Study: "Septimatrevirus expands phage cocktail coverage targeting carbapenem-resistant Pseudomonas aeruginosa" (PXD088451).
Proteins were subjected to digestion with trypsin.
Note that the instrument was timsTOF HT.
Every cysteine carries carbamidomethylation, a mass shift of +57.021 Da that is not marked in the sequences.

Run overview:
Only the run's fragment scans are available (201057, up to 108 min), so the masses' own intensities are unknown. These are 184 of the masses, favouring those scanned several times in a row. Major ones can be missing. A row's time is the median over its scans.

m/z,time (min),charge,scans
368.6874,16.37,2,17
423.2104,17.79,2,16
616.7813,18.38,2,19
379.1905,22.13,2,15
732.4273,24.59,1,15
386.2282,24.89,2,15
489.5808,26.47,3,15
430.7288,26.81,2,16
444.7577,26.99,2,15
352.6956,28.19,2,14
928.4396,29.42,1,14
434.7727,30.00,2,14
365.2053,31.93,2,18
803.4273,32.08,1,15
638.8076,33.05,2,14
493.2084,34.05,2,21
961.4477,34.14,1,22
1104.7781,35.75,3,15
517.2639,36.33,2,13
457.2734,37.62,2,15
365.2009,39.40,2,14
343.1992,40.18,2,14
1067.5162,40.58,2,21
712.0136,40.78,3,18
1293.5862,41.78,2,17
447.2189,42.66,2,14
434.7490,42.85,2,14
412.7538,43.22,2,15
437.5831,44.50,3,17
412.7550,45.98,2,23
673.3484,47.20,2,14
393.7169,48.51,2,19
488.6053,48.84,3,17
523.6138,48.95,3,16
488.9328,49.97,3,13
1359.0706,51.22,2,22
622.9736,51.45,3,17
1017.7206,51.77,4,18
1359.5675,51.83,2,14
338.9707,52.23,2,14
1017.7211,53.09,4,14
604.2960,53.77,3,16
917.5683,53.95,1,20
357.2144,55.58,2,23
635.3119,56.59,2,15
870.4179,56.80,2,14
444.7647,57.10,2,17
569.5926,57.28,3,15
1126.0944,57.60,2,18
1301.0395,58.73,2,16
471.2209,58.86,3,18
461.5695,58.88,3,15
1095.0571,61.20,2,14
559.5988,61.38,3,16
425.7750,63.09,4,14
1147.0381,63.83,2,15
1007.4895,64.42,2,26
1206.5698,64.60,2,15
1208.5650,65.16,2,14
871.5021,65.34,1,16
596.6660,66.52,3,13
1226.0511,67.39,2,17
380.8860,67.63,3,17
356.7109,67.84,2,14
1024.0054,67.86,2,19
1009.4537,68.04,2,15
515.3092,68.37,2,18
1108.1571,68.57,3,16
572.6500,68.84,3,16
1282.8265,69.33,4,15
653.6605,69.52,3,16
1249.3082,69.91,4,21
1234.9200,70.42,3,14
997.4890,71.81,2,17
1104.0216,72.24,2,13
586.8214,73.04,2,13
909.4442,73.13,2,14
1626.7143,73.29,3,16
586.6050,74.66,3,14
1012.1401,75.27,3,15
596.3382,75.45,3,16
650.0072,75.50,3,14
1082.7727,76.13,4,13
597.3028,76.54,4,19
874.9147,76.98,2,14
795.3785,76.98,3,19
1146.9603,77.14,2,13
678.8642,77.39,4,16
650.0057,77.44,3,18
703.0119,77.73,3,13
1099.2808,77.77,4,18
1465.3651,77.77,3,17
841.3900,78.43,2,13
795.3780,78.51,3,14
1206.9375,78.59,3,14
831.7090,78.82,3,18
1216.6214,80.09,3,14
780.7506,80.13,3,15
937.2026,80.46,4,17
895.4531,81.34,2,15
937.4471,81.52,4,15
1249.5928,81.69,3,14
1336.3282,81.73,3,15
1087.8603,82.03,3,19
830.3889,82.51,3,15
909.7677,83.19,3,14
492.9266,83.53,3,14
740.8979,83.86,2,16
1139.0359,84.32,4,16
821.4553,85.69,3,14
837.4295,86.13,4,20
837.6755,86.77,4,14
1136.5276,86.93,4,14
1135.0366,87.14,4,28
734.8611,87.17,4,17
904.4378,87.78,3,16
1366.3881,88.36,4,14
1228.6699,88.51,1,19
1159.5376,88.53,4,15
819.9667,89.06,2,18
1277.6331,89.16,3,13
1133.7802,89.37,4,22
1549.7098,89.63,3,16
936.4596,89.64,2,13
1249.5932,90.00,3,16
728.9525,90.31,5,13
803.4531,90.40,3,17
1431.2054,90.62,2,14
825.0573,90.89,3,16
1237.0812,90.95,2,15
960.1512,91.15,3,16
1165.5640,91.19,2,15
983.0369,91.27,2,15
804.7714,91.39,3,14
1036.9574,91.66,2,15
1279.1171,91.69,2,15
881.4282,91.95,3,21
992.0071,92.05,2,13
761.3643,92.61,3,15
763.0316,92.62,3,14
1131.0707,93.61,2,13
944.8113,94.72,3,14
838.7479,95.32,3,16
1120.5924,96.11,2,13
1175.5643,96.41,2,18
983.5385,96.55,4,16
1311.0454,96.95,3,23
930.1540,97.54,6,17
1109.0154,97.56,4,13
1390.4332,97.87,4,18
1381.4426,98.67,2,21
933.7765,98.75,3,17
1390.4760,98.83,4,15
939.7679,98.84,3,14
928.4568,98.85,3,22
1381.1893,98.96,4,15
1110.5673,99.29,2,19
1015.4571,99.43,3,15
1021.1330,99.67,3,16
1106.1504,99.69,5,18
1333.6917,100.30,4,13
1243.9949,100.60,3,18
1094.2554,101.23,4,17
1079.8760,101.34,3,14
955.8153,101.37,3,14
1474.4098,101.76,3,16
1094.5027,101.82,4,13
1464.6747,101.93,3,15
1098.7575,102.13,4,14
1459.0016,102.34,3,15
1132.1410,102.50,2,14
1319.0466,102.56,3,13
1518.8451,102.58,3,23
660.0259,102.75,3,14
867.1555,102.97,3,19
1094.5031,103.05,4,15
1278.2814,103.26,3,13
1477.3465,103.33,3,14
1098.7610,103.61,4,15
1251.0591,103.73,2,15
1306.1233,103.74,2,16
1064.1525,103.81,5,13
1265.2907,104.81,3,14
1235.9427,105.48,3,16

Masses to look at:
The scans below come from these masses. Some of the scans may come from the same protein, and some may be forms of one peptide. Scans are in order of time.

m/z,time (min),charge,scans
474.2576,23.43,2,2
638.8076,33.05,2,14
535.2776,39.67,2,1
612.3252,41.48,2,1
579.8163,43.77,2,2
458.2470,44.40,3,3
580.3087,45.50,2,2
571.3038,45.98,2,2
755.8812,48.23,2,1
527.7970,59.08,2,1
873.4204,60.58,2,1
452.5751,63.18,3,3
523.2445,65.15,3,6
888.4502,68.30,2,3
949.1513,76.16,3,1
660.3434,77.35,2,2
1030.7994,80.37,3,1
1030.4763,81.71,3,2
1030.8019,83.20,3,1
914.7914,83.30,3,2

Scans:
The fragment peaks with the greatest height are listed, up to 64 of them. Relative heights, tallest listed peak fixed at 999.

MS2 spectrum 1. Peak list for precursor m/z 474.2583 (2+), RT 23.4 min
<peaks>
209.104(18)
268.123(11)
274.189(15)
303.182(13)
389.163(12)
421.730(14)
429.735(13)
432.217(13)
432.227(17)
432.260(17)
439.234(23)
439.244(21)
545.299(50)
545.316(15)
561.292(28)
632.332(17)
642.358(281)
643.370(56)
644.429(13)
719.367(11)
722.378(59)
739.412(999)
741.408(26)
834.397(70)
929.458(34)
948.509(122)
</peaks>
Peak identities: 303.182 = y2, 432.217 = y3, 545.299 = y4, 642.358 = y5, 739.412 = y6, 209.104 = b2, 722.378 = y6-NH3, 429.735 = y7-H2O++
Interpretation: AHPPLEQR (prob. 99%)

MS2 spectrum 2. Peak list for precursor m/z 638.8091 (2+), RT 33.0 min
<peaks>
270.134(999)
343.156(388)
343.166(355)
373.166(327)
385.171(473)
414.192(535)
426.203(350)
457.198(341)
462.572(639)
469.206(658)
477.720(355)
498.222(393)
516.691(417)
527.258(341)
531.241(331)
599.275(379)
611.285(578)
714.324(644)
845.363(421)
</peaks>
Peak identities: -
Interpretation: no reliable match

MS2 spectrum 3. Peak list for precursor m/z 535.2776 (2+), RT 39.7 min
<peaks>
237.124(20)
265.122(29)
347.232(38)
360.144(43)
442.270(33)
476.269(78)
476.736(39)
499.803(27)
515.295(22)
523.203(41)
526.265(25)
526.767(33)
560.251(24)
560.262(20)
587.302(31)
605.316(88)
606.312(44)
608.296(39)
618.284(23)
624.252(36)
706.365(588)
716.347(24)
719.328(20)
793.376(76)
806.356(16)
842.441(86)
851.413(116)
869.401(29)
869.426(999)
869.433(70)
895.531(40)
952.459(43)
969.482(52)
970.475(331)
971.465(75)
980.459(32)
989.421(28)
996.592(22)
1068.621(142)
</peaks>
Peak identities: 347.232 = y3, 476.269 = y4, 605.316 = y5, 706.365 = y6, 869.426 = y7, 970.475 = y8, 587.302 = y5-H2O, 851.413 = y7-H2O, 952.459 = y8-H2O, 476.736 = y8-H2O++, 526.265 = p-H2O++, 526.767 = p-NH3++, 360.144 = internal TEE, 523.203 = internal YTEE
Interpretation: VTYTEELSK (prob. 99%)

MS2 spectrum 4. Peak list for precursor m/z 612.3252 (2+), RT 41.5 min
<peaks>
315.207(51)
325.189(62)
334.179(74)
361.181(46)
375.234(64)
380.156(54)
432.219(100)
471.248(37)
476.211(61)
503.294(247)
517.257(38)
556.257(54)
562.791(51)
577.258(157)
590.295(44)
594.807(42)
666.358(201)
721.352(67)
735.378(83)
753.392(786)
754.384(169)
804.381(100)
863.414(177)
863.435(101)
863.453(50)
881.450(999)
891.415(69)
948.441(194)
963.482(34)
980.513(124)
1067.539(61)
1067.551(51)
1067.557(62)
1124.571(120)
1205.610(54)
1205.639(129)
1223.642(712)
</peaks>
Peak identities: 375.234 = y3, 503.294 = y4, 666.358 = y5, 753.392 = y6, 881.450 = y7, 980.513 = y8, 1067.551 = y9, 1124.571 = y10, 562.791 = y10++, 721.352 = b7, 735.378 = y6-H2O, 863.435 = y7-H2O, 432.219 = y7-H2O++, 963.482 = y8-NH3, 325.189 = b4-H2O, 1223.642 = p
Interpretation: VGSVQSYQLSR (prob. 99%)

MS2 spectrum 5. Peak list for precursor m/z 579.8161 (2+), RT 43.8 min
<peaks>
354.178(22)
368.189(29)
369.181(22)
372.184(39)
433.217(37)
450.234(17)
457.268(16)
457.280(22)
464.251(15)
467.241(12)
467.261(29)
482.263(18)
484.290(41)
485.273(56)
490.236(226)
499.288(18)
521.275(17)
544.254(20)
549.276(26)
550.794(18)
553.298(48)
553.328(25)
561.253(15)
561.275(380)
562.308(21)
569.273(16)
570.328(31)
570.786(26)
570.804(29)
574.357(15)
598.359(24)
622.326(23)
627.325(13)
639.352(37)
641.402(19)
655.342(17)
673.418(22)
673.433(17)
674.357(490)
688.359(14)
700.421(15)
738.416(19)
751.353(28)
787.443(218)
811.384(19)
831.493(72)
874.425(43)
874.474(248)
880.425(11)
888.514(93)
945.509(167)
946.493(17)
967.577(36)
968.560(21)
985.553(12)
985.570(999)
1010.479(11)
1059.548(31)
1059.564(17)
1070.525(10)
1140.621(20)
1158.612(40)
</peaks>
Peak identities: 433.217 = y4, 490.236 = y5, 561.275 = y6, 674.357 = y7, 787.443 = y8, 874.474 = y9, 945.509 = y10, 1059.548 = y11, 372.184 = b4, 485.273 = b5, 598.359 = b6, 544.254 = y6-NH3, 464.251 = y10-H2O++, 521.275 = y11-H2O++, 354.178 = b4-H2O, 467.261 = b5-H2O, 457.280 = a5, 570.804 = p-H2O++
Interpretation: VNASLLAGSNGR (prob. 99%)

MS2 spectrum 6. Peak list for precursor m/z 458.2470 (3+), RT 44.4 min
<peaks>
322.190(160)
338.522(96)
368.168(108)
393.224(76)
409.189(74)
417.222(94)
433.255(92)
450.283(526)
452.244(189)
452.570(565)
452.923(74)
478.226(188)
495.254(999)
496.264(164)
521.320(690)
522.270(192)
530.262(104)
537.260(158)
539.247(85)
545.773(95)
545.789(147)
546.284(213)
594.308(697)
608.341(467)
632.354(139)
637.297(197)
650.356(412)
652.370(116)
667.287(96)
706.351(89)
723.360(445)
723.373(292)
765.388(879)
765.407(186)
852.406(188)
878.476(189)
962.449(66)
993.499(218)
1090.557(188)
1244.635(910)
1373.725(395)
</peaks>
Peak identities: 450.283 = y3, 521.320 = y4, 650.356 = y5, 765.388 = y6, 878.476 = y7, 993.499 = y8, 1090.557 = y9, 545.773 = y9++, 594.308 = y10++, 1244.635 = y11, 495.254 = b5, 608.341 = b6, 723.373 = b7, 852.406 = b8, 433.255 = y3-NH3, 632.354 = y5-H2O, 537.260 = y9-NH3++, 478.226 = b5-NH3, 706.351 = b7-NH3, 452.244 = p-H2O+++, 452.570 = p-NH3+++
Interpretation: KGPPDLDEAFRK (prob. 99%)

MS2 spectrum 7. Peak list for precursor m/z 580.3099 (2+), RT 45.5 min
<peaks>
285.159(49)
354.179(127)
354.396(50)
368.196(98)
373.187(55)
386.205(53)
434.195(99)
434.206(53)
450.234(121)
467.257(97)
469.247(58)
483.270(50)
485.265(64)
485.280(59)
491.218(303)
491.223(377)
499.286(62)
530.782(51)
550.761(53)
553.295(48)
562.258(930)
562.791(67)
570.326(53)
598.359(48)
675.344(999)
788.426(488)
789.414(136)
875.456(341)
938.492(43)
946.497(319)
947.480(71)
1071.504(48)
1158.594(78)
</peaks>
Compared with scan 5, this peptide measures about 0.99 Da heavier. The peaks in common include that scan's b5 and b6. Shifted by that mass: that scan's y4 to 434.195, y5 to 491.223, y6 to 562.258, y7 to 675.344, y8 to 788.426.
Peak identities: 434.195 = y4, 491.223 = y5, 562.258 = y6, 675.344 = y7, 788.426 = y8, 875.456 = y9, 946.497 = y10, 530.782 = y11++, 285.159 = b3, 485.265 = b5, 598.359 = b6, 386.205 = y8-NH3++, 354.179 = b4-H2O, 467.257 = b5-H2O
Interpretation: VNASLLAGSN(deam)GR (prob. 85%)

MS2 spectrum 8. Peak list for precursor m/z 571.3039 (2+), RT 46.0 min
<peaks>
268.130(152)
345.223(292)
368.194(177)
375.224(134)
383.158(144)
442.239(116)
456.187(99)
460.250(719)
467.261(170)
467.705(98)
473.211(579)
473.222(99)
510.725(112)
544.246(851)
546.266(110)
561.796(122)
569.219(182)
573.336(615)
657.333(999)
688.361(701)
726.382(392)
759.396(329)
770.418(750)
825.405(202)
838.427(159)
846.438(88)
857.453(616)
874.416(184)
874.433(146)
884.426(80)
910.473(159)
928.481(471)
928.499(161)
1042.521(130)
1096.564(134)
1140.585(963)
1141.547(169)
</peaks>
Compared with scan 5, the neutral mass is about 17.02 Da lighter. Shifted by that mass: scan 5's y5 to 473.211, y6 to 544.246, y7 to 657.333, y8 to 770.418, y9 to 857.453.
Peak identities: 473.211 = y5, 544.246 = y6, 657.333 = y7, 770.418 = y8, 857.453 = y9, 928.481 = y10, 1042.521 = y11, 910.473 = b10, 456.187 = y5-NH3, 268.130 = b3-NH3, 467.261 = b5-H2O
Interpretation: VNASLLAGSN(-nh3)GR (prob. 65%)

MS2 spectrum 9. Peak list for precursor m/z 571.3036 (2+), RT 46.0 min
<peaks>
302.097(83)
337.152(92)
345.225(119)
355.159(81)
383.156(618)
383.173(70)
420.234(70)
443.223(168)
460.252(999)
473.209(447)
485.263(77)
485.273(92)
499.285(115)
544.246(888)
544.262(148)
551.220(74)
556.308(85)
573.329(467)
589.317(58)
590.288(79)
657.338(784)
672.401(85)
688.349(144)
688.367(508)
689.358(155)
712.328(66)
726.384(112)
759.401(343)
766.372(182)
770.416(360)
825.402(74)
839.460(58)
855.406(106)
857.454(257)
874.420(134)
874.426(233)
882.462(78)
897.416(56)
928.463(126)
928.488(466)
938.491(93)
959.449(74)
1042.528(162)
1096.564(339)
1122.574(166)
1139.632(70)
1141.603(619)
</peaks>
Compared with scan 5, this peptide measures about 17.03 Da lighter. Recurring here: that scan's b5. Shifted by that mass: that scan's y5 to 473.209, y6 to 544.246, y7 to 657.338, y8 to 770.416, y9 to 857.454.
Peak identities: 473.209 = y5, 544.246 = y6, 657.338 = y7, 770.416 = y8, 857.454 = y9, 928.488 = y10, 1042.528 = y11, 485.273 = b5, 355.159 = b4-NH3, 1141.603 = p
Interpretation: VNASLLAGSN(-nh3)GR (prob. 70%)

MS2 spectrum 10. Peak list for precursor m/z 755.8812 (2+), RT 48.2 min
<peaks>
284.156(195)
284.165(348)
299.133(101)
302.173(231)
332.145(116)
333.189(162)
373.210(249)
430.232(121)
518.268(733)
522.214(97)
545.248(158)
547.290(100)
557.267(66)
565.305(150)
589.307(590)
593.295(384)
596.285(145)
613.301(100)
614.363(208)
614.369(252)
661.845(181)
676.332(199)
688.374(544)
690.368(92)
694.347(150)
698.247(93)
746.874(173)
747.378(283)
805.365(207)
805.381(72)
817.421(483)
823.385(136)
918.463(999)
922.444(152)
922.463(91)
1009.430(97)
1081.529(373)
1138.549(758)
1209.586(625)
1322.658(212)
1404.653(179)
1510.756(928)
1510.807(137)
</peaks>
Peak identities: 333.189 = y3, 518.268 = y5, 589.307 = y6, 688.374 = y7, 817.421 = y8, 918.463 = y9, 1081.529 = y10, 1138.549 = y11, 1209.586 = y12, 1322.658 = y13, 661.845 = y13++, 302.173 = b3, 373.210 = b4, 430.232 = b5, 593.295 = b6, 694.347 = b7, 823.385 = b8, 922.444 = b9, 596.285 = y12-H2O++, 284.165 = b3-H2O, 676.332 = b7-H2O, 805.365 = b8-H2O, 746.874 = p-H2O++, 747.378 = p-NH3++, 1510.756 = p
Interpretation: STLAGYTEVAGQSAR (prob. 99%)

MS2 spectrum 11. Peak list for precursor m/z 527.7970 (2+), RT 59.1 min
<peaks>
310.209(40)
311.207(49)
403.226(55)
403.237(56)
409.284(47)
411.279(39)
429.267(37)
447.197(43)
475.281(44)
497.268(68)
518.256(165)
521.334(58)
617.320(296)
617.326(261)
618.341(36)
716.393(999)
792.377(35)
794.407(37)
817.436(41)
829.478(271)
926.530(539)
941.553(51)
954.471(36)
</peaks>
Peak identities: 403.226 = y3, 518.256 = y4, 617.326 = y5, 716.393 = y6, 829.478 = y7, 926.530 = y8, 310.209 = internal PIV, 409.284 = internal PIVV
Interpretation: GAPIVVDLDR (prob. 99%)

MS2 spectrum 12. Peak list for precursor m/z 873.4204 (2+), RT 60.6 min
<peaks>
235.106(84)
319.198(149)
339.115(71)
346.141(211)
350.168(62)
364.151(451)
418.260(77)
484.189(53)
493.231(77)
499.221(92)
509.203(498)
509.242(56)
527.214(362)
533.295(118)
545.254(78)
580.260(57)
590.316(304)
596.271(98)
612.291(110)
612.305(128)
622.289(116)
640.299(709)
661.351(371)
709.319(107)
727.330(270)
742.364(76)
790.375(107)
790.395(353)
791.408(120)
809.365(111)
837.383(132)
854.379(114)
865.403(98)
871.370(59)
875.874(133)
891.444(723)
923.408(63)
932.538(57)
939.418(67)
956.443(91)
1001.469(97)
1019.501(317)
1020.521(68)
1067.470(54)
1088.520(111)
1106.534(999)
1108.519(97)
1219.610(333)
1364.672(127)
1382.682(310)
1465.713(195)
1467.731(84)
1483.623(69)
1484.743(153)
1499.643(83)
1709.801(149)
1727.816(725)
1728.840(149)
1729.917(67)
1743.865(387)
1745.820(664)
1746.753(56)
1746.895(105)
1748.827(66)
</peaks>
Peak identities: 319.198 = y3, 533.295 = y5, 590.316 = y6, 661.351 = y7, 790.395 = y8, 891.444 = y9, 1019.501 = y10, 1106.534 = y11, 1219.610 = y12, 1382.682 = y13, 742.364 = y14++, 364.151 = b3, 527.214 = b4, 640.299 = b5, 727.330 = b6, 956.443 = b8, 1088.520 = y11-H2O, 545.254 = y11-NH3++, 1364.672 = y13-H2O, 1465.713 = y14-H2O, 346.141 = b3-H2O, 509.203 = b4-H2O, 622.289 = b5-H2O, 709.319 = b6-H2O, 837.383 = b7-H2O, 939.418 = b8-NH3, 1067.470 = b9-H2O, 235.106 = a2, 499.221 = a4, 612.305 = a5, 1745.820 = p
Interpretation: DFTYLSQTEAGDVTAK (prob. 99%)

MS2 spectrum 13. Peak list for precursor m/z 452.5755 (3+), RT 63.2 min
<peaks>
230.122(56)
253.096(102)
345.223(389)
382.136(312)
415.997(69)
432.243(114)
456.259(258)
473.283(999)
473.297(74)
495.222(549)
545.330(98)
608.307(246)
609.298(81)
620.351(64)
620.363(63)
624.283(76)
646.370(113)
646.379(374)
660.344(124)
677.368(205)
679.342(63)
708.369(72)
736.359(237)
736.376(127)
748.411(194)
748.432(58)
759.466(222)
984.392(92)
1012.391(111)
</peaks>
Peak identities: 345.223 = y3, 473.283 = y4, 620.351 = y5, 677.368 = y6, 748.411 = y7, 253.096 = b2, 382.136 = b3, 495.222 = b4, 608.307 = b5, 679.342 = b6, 736.359 = b7, 456.259 = y4-NH3, 660.344 = y6-NH3, 708.369 = a7
Interpretation: DHELLAGFQAVR (prob. 99%)

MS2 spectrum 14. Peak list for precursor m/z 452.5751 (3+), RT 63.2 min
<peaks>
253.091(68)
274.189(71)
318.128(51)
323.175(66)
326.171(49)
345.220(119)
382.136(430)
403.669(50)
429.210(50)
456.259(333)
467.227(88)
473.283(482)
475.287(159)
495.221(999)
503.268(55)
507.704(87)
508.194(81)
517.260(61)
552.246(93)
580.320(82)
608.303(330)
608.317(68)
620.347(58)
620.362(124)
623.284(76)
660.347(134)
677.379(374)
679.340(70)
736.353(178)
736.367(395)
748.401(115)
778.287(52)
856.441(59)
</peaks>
The same precursor as scan 13 and at about the same time. Shared peaks include that scan's b5, b6, b7, y3, y4, y5, y6 and y7.
Peak identities: 274.189 = y2, 345.220 = y3, 473.283 = y4, 620.347 = y5, 677.379 = y6, 748.401 = y7, 253.091 = b2, 382.136 = b3, 495.221 = b4, 608.303 = b5, 679.340 = b6, 736.367 = b7, 456.259 = y4-NH3, 660.347 = y6-NH3, 467.227 = a4
Interpretation: DHELLAGFQAVR (prob. 99%)

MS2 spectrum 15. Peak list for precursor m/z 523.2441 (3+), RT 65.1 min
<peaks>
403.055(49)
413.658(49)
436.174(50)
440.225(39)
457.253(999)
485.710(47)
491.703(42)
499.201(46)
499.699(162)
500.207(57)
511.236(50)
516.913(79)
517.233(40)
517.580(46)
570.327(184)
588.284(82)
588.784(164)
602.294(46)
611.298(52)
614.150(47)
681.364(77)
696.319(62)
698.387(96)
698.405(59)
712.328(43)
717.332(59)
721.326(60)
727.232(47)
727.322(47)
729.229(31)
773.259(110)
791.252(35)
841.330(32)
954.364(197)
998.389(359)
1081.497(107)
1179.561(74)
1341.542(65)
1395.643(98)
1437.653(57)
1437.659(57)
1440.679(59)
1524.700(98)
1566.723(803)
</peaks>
Peak identities: -
Interpretation: not identified

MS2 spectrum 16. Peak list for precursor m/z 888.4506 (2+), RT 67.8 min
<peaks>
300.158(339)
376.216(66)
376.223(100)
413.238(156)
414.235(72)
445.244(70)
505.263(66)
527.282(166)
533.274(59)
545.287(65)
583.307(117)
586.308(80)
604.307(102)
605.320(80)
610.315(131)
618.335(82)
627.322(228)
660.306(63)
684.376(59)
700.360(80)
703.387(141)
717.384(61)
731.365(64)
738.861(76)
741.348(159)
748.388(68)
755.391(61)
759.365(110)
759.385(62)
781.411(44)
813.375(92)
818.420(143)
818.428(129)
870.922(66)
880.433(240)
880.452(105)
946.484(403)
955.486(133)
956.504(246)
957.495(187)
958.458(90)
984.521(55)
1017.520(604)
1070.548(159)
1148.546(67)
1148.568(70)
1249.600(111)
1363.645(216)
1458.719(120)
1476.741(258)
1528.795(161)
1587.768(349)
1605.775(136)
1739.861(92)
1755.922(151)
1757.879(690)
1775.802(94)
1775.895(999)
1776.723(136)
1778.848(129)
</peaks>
Peak identities: 376.216 = y4, 505.263 = y5, 618.335 = y6, 818.428 = y8, 946.484 = y9, 1017.520 = y10, 1148.568 = y11, 1249.600 = y12, 1363.645 = y13, 1476.741 = y14, 738.861 = y14++, 1605.775 = y15, 300.158 = b3, 413.238 = b4, 527.282 = b5, 759.365 = b7, 958.458 = b9, 1458.719 = y14-H2O, 1587.768 = y15-H2O, 610.315 = b6-H2O, 741.348 = b7-H2O, 813.375 = b8-NH3
Interpretation: AVEINTMAQAELEAASK (prob. 99%)

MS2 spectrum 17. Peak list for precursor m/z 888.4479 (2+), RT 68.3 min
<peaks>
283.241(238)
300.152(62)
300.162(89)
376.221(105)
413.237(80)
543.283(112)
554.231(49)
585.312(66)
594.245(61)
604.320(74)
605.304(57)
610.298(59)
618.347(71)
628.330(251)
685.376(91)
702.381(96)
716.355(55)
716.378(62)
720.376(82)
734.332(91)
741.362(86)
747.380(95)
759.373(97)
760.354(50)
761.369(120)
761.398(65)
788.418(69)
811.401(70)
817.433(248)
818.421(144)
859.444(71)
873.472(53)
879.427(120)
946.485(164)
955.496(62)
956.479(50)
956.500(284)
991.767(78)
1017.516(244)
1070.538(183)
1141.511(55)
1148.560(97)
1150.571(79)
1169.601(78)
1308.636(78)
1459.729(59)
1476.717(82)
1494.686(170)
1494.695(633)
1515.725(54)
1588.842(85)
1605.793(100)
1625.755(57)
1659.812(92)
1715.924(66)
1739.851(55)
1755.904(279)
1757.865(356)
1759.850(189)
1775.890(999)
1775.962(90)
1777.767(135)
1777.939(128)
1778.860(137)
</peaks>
The same precursor as scan 16 and at about the same time. Shared peaks include scan 16's y4, y6, y8, y9, y10, y11, y14 and y15.
Peak identities: 376.221 = y4, 618.347 = y6, 747.380 = y7, 818.421 = y8, 946.485 = y9, 1017.516 = y10, 1148.560 = y11, 1476.717 = y14, 1605.793 = y15, 300.152 = b3, 413.237 = b4, 628.330 = b6, 759.373 = b7, 1459.729 = y14-NH3, 741.362 = b7-H2O, 1141.511 = b11-NH3, 879.427 = p-H2O++, 1775.890 = p
Interpretation: AVEINTMAQAELEAASK (prob. 99%)

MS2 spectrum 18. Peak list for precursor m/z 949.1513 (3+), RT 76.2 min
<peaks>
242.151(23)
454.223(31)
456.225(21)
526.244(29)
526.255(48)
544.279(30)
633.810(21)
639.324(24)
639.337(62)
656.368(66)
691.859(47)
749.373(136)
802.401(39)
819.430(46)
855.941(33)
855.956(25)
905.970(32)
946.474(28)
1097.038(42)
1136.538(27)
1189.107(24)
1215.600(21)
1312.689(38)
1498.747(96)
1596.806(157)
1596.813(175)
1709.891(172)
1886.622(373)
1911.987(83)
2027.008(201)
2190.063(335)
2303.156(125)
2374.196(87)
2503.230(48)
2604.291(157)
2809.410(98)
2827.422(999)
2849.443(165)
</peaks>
Peak identities: 691.859 = y14++, 749.373 = y15++, 1596.806 = y16, 1709.891 = y17, 905.970 = y18++, 1911.987 = y19, 2027.008 = y20, 2190.063 = y21, 2303.156 = y22, 2374.196 = y23, 2503.230 = y24, 2604.291 = y25, 242.151 = b2, 656.368 = b6, 819.430 = b7, 1136.538 = b10, 526.255 = b5-NH3, 639.337 = b6-NH3, 802.401 = b7-NH3
Interpretation: QLTEALYDTTLVN(deam)GSVAEHGGLISAER (prob. 90%)

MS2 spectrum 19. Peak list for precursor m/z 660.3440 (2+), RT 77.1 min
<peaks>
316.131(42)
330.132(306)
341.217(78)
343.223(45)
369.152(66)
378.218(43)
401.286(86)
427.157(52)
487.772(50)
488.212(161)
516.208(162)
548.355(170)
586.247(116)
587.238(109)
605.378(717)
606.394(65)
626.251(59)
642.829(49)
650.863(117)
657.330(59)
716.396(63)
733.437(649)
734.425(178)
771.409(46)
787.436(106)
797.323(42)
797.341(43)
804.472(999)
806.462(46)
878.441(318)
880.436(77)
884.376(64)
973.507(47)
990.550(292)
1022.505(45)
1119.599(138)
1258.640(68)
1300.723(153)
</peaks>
Peak identities: 401.286 = y3, 548.355 = y4, 605.378 = y5, 733.437 = y6, 804.472 = y7, 990.550 = y8, 1119.599 = y9, 330.132 = b3, 516.208 = b4, 587.238 = b5, 716.396 = y6-NH3, 787.436 = y7-NH3, 973.507 = y8-NH3, 488.212 = a4, 316.131 = internal EW
Interpretation: AEEWAQGFLLR (prob. 98%)

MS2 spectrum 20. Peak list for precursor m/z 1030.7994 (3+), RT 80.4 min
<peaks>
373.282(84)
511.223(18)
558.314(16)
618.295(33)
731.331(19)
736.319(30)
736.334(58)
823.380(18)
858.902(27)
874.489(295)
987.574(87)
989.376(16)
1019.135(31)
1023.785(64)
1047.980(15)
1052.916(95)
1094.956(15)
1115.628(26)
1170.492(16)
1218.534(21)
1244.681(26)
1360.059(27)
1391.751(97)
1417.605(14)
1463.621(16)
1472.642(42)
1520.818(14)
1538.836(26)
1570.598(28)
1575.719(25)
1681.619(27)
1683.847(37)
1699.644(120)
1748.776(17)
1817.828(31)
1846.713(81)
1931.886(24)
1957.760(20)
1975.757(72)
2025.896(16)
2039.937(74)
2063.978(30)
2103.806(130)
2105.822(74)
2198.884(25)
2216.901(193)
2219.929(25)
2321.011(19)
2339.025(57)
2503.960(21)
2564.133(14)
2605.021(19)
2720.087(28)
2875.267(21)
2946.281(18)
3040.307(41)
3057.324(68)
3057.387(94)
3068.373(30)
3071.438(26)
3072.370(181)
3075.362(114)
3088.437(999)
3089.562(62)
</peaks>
Peak identities: 373.282 = y3, 874.489 = y8, 987.574 = y9, 1115.628 = y10, 1244.681 = y11, 1391.751 = y12, 1683.847 = y14, 1570.598 = b12, 1699.644 = b13, 1846.713 = b14, 1975.757 = b15, 2103.806 = b16, 2216.901 = b17, 2503.960 = b20, 2605.021 = b21, 1472.642 = b24++, 1681.619 = b13-H2O, 1957.760 = b15-H2O, 2198.884 = b17-H2O
Interpretation: DQSDYDKYNDYYEFEQLN(deam)GDTILIK (prob. 80%)

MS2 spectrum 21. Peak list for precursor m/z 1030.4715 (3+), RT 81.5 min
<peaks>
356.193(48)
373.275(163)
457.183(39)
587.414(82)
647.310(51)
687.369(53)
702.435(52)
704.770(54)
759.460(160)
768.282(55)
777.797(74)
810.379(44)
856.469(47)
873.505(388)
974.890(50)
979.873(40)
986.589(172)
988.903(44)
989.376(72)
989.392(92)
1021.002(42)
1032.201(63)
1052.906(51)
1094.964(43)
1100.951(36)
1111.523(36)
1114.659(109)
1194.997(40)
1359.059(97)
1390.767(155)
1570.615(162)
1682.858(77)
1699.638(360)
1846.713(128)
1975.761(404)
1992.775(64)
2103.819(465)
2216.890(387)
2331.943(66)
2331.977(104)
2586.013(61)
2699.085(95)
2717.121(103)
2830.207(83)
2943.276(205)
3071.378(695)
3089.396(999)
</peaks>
Peak identities: 373.275 = y3, 587.414 = y5, 702.435 = y6, 759.460 = y7, 873.505 = y8, 986.589 = y9, 1114.659 = y10, 1390.767 = y12, 1682.858 = y14, 1570.615 = b12, 1699.638 = b13, 1846.713 = b14, 1975.761 = b15, 2103.819 = b16, 2216.890 = b17, 2717.121 = b22, 1359.059 = b22++, 2830.207 = b23, 2943.276 = b24, 856.469 = y8-NH3, 687.369 = y12-NH3++, 979.873 = b15-NH3++, 2586.013 = b21-H2O, 2699.085 = b22-H2O, 3089.396 = p, 356.193 = internal QLN
Interpretation: DQSDYDKYNDYYEFEQLNGDTILIK (prob. 99%)

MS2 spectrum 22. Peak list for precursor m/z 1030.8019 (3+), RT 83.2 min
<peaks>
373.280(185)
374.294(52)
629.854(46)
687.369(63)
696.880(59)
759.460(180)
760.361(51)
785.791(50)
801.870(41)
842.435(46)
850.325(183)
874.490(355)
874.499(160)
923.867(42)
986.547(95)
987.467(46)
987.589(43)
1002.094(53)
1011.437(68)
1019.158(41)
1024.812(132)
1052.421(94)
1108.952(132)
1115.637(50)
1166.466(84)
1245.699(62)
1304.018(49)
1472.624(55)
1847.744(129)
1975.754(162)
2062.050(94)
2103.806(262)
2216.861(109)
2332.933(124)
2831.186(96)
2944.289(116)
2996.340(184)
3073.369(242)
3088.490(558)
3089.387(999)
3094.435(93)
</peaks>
Against scan 21, this peptide measures about 0.99 Da heavier. Shared peaks include that scan's b15, b16, b17, y3 and y7. Moved by the same mass: scan 21's b23 to 2831.186, b24 to 2944.289, y8 to 874.490, y9 to 987.589, y10 to 1115.637.
Peak identities: 373.280 = y3, 759.460 = y7, 874.490 = y8, 987.589 = y9, 1115.637 = y10, 842.435 = y14++, 785.791 = b12++, 850.325 = b13++, 923.867 = b14++, 1975.754 = b15, 2103.806 = b16, 1052.421 = b16++, 2216.861 = b17, 1108.952 = b17++, 1166.466 = b18++, 2831.186 = b23, 2944.289 = b24, 1472.624 = b24++, 687.369 = y12-H2O++, 1024.812 = p-H2O+++
Interpretation: DQSDYDKYNDYYEFEQLN(deam)GDTILIK (prob. 90%)

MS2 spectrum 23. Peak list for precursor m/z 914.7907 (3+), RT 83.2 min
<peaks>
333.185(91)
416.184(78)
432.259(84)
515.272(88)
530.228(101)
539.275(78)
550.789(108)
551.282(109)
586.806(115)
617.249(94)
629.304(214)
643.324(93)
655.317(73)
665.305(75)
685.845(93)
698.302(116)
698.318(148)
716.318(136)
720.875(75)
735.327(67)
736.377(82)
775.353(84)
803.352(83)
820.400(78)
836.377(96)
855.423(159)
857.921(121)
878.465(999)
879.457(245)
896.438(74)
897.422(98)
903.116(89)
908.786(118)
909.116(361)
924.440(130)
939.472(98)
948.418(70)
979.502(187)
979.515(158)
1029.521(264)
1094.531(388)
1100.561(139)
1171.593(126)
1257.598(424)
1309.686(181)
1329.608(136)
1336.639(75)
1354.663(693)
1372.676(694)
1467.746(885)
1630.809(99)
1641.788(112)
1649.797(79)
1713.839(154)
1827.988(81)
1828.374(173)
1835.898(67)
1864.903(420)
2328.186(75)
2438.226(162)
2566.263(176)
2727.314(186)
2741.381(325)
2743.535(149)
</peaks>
Peak identities: 878.465 = y8, 979.515 = y9, 1094.531 = y10, 1257.598 = y11, 629.304 = y11++, 685.845 = y12++, 1713.839 = y16, 416.184 = b4, 530.228 = b6, 617.249 = b7, 716.318 = b8, 803.352 = b9, 1029.521 = b11, 1100.561 = b12, 1171.593 = b13, 1372.676 = b15, 1864.903 = b19, 2438.226 = y24-NH3, 2566.263 = y25-H2O, 698.318 = b8-H2O, 1354.663 = b15-H2O, 1467.746 = b16-H2O, 1630.809 = b17-H2O, 775.353 = a9, 908.786 = p-H2O+++, 909.116 = p-NH3+++
Interpretation: SAEQGGSVSLLAANSIYDTPGTFELSK (prob. 99%)

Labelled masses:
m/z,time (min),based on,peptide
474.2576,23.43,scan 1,AHPPLEQR
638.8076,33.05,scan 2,unknown
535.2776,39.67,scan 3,VTYTEELSK
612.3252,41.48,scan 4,VGSVQSYQLSR
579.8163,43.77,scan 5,VNASLLAGSNGR
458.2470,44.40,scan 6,KGPPDLDEAFRK
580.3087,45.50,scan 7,VNASLLAGSN(deam)GR
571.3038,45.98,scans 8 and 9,VNASLLAGSN(-nh3)GR (uncertain)
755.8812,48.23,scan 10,STLAGYTEVAGQSAR
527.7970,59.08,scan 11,GAPIVVDLDR
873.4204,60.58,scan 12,DFTYLSQTEAGDVTAK
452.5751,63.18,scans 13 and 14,DHELLAGFQAVR
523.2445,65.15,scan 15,unknown
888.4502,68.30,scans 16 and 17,AVEINTMAQAELEAASK
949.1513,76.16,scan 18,QLTEALYDTTLVN(deam)GSVAEHGGLISAER
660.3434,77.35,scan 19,AEEWAQGFLLR
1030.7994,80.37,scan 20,DQSDYDKYNDYYEFEQLN(deam)GDTILIK (uncertain)
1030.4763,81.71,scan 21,DQSDYDKYNDYYEFEQLNGDTILIK
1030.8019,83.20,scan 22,DQSDYDKYNDYYEFEQLN(deam)GDTILIK
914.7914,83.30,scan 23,SAEQGGSVSLLAANSIYDTPGTFELSK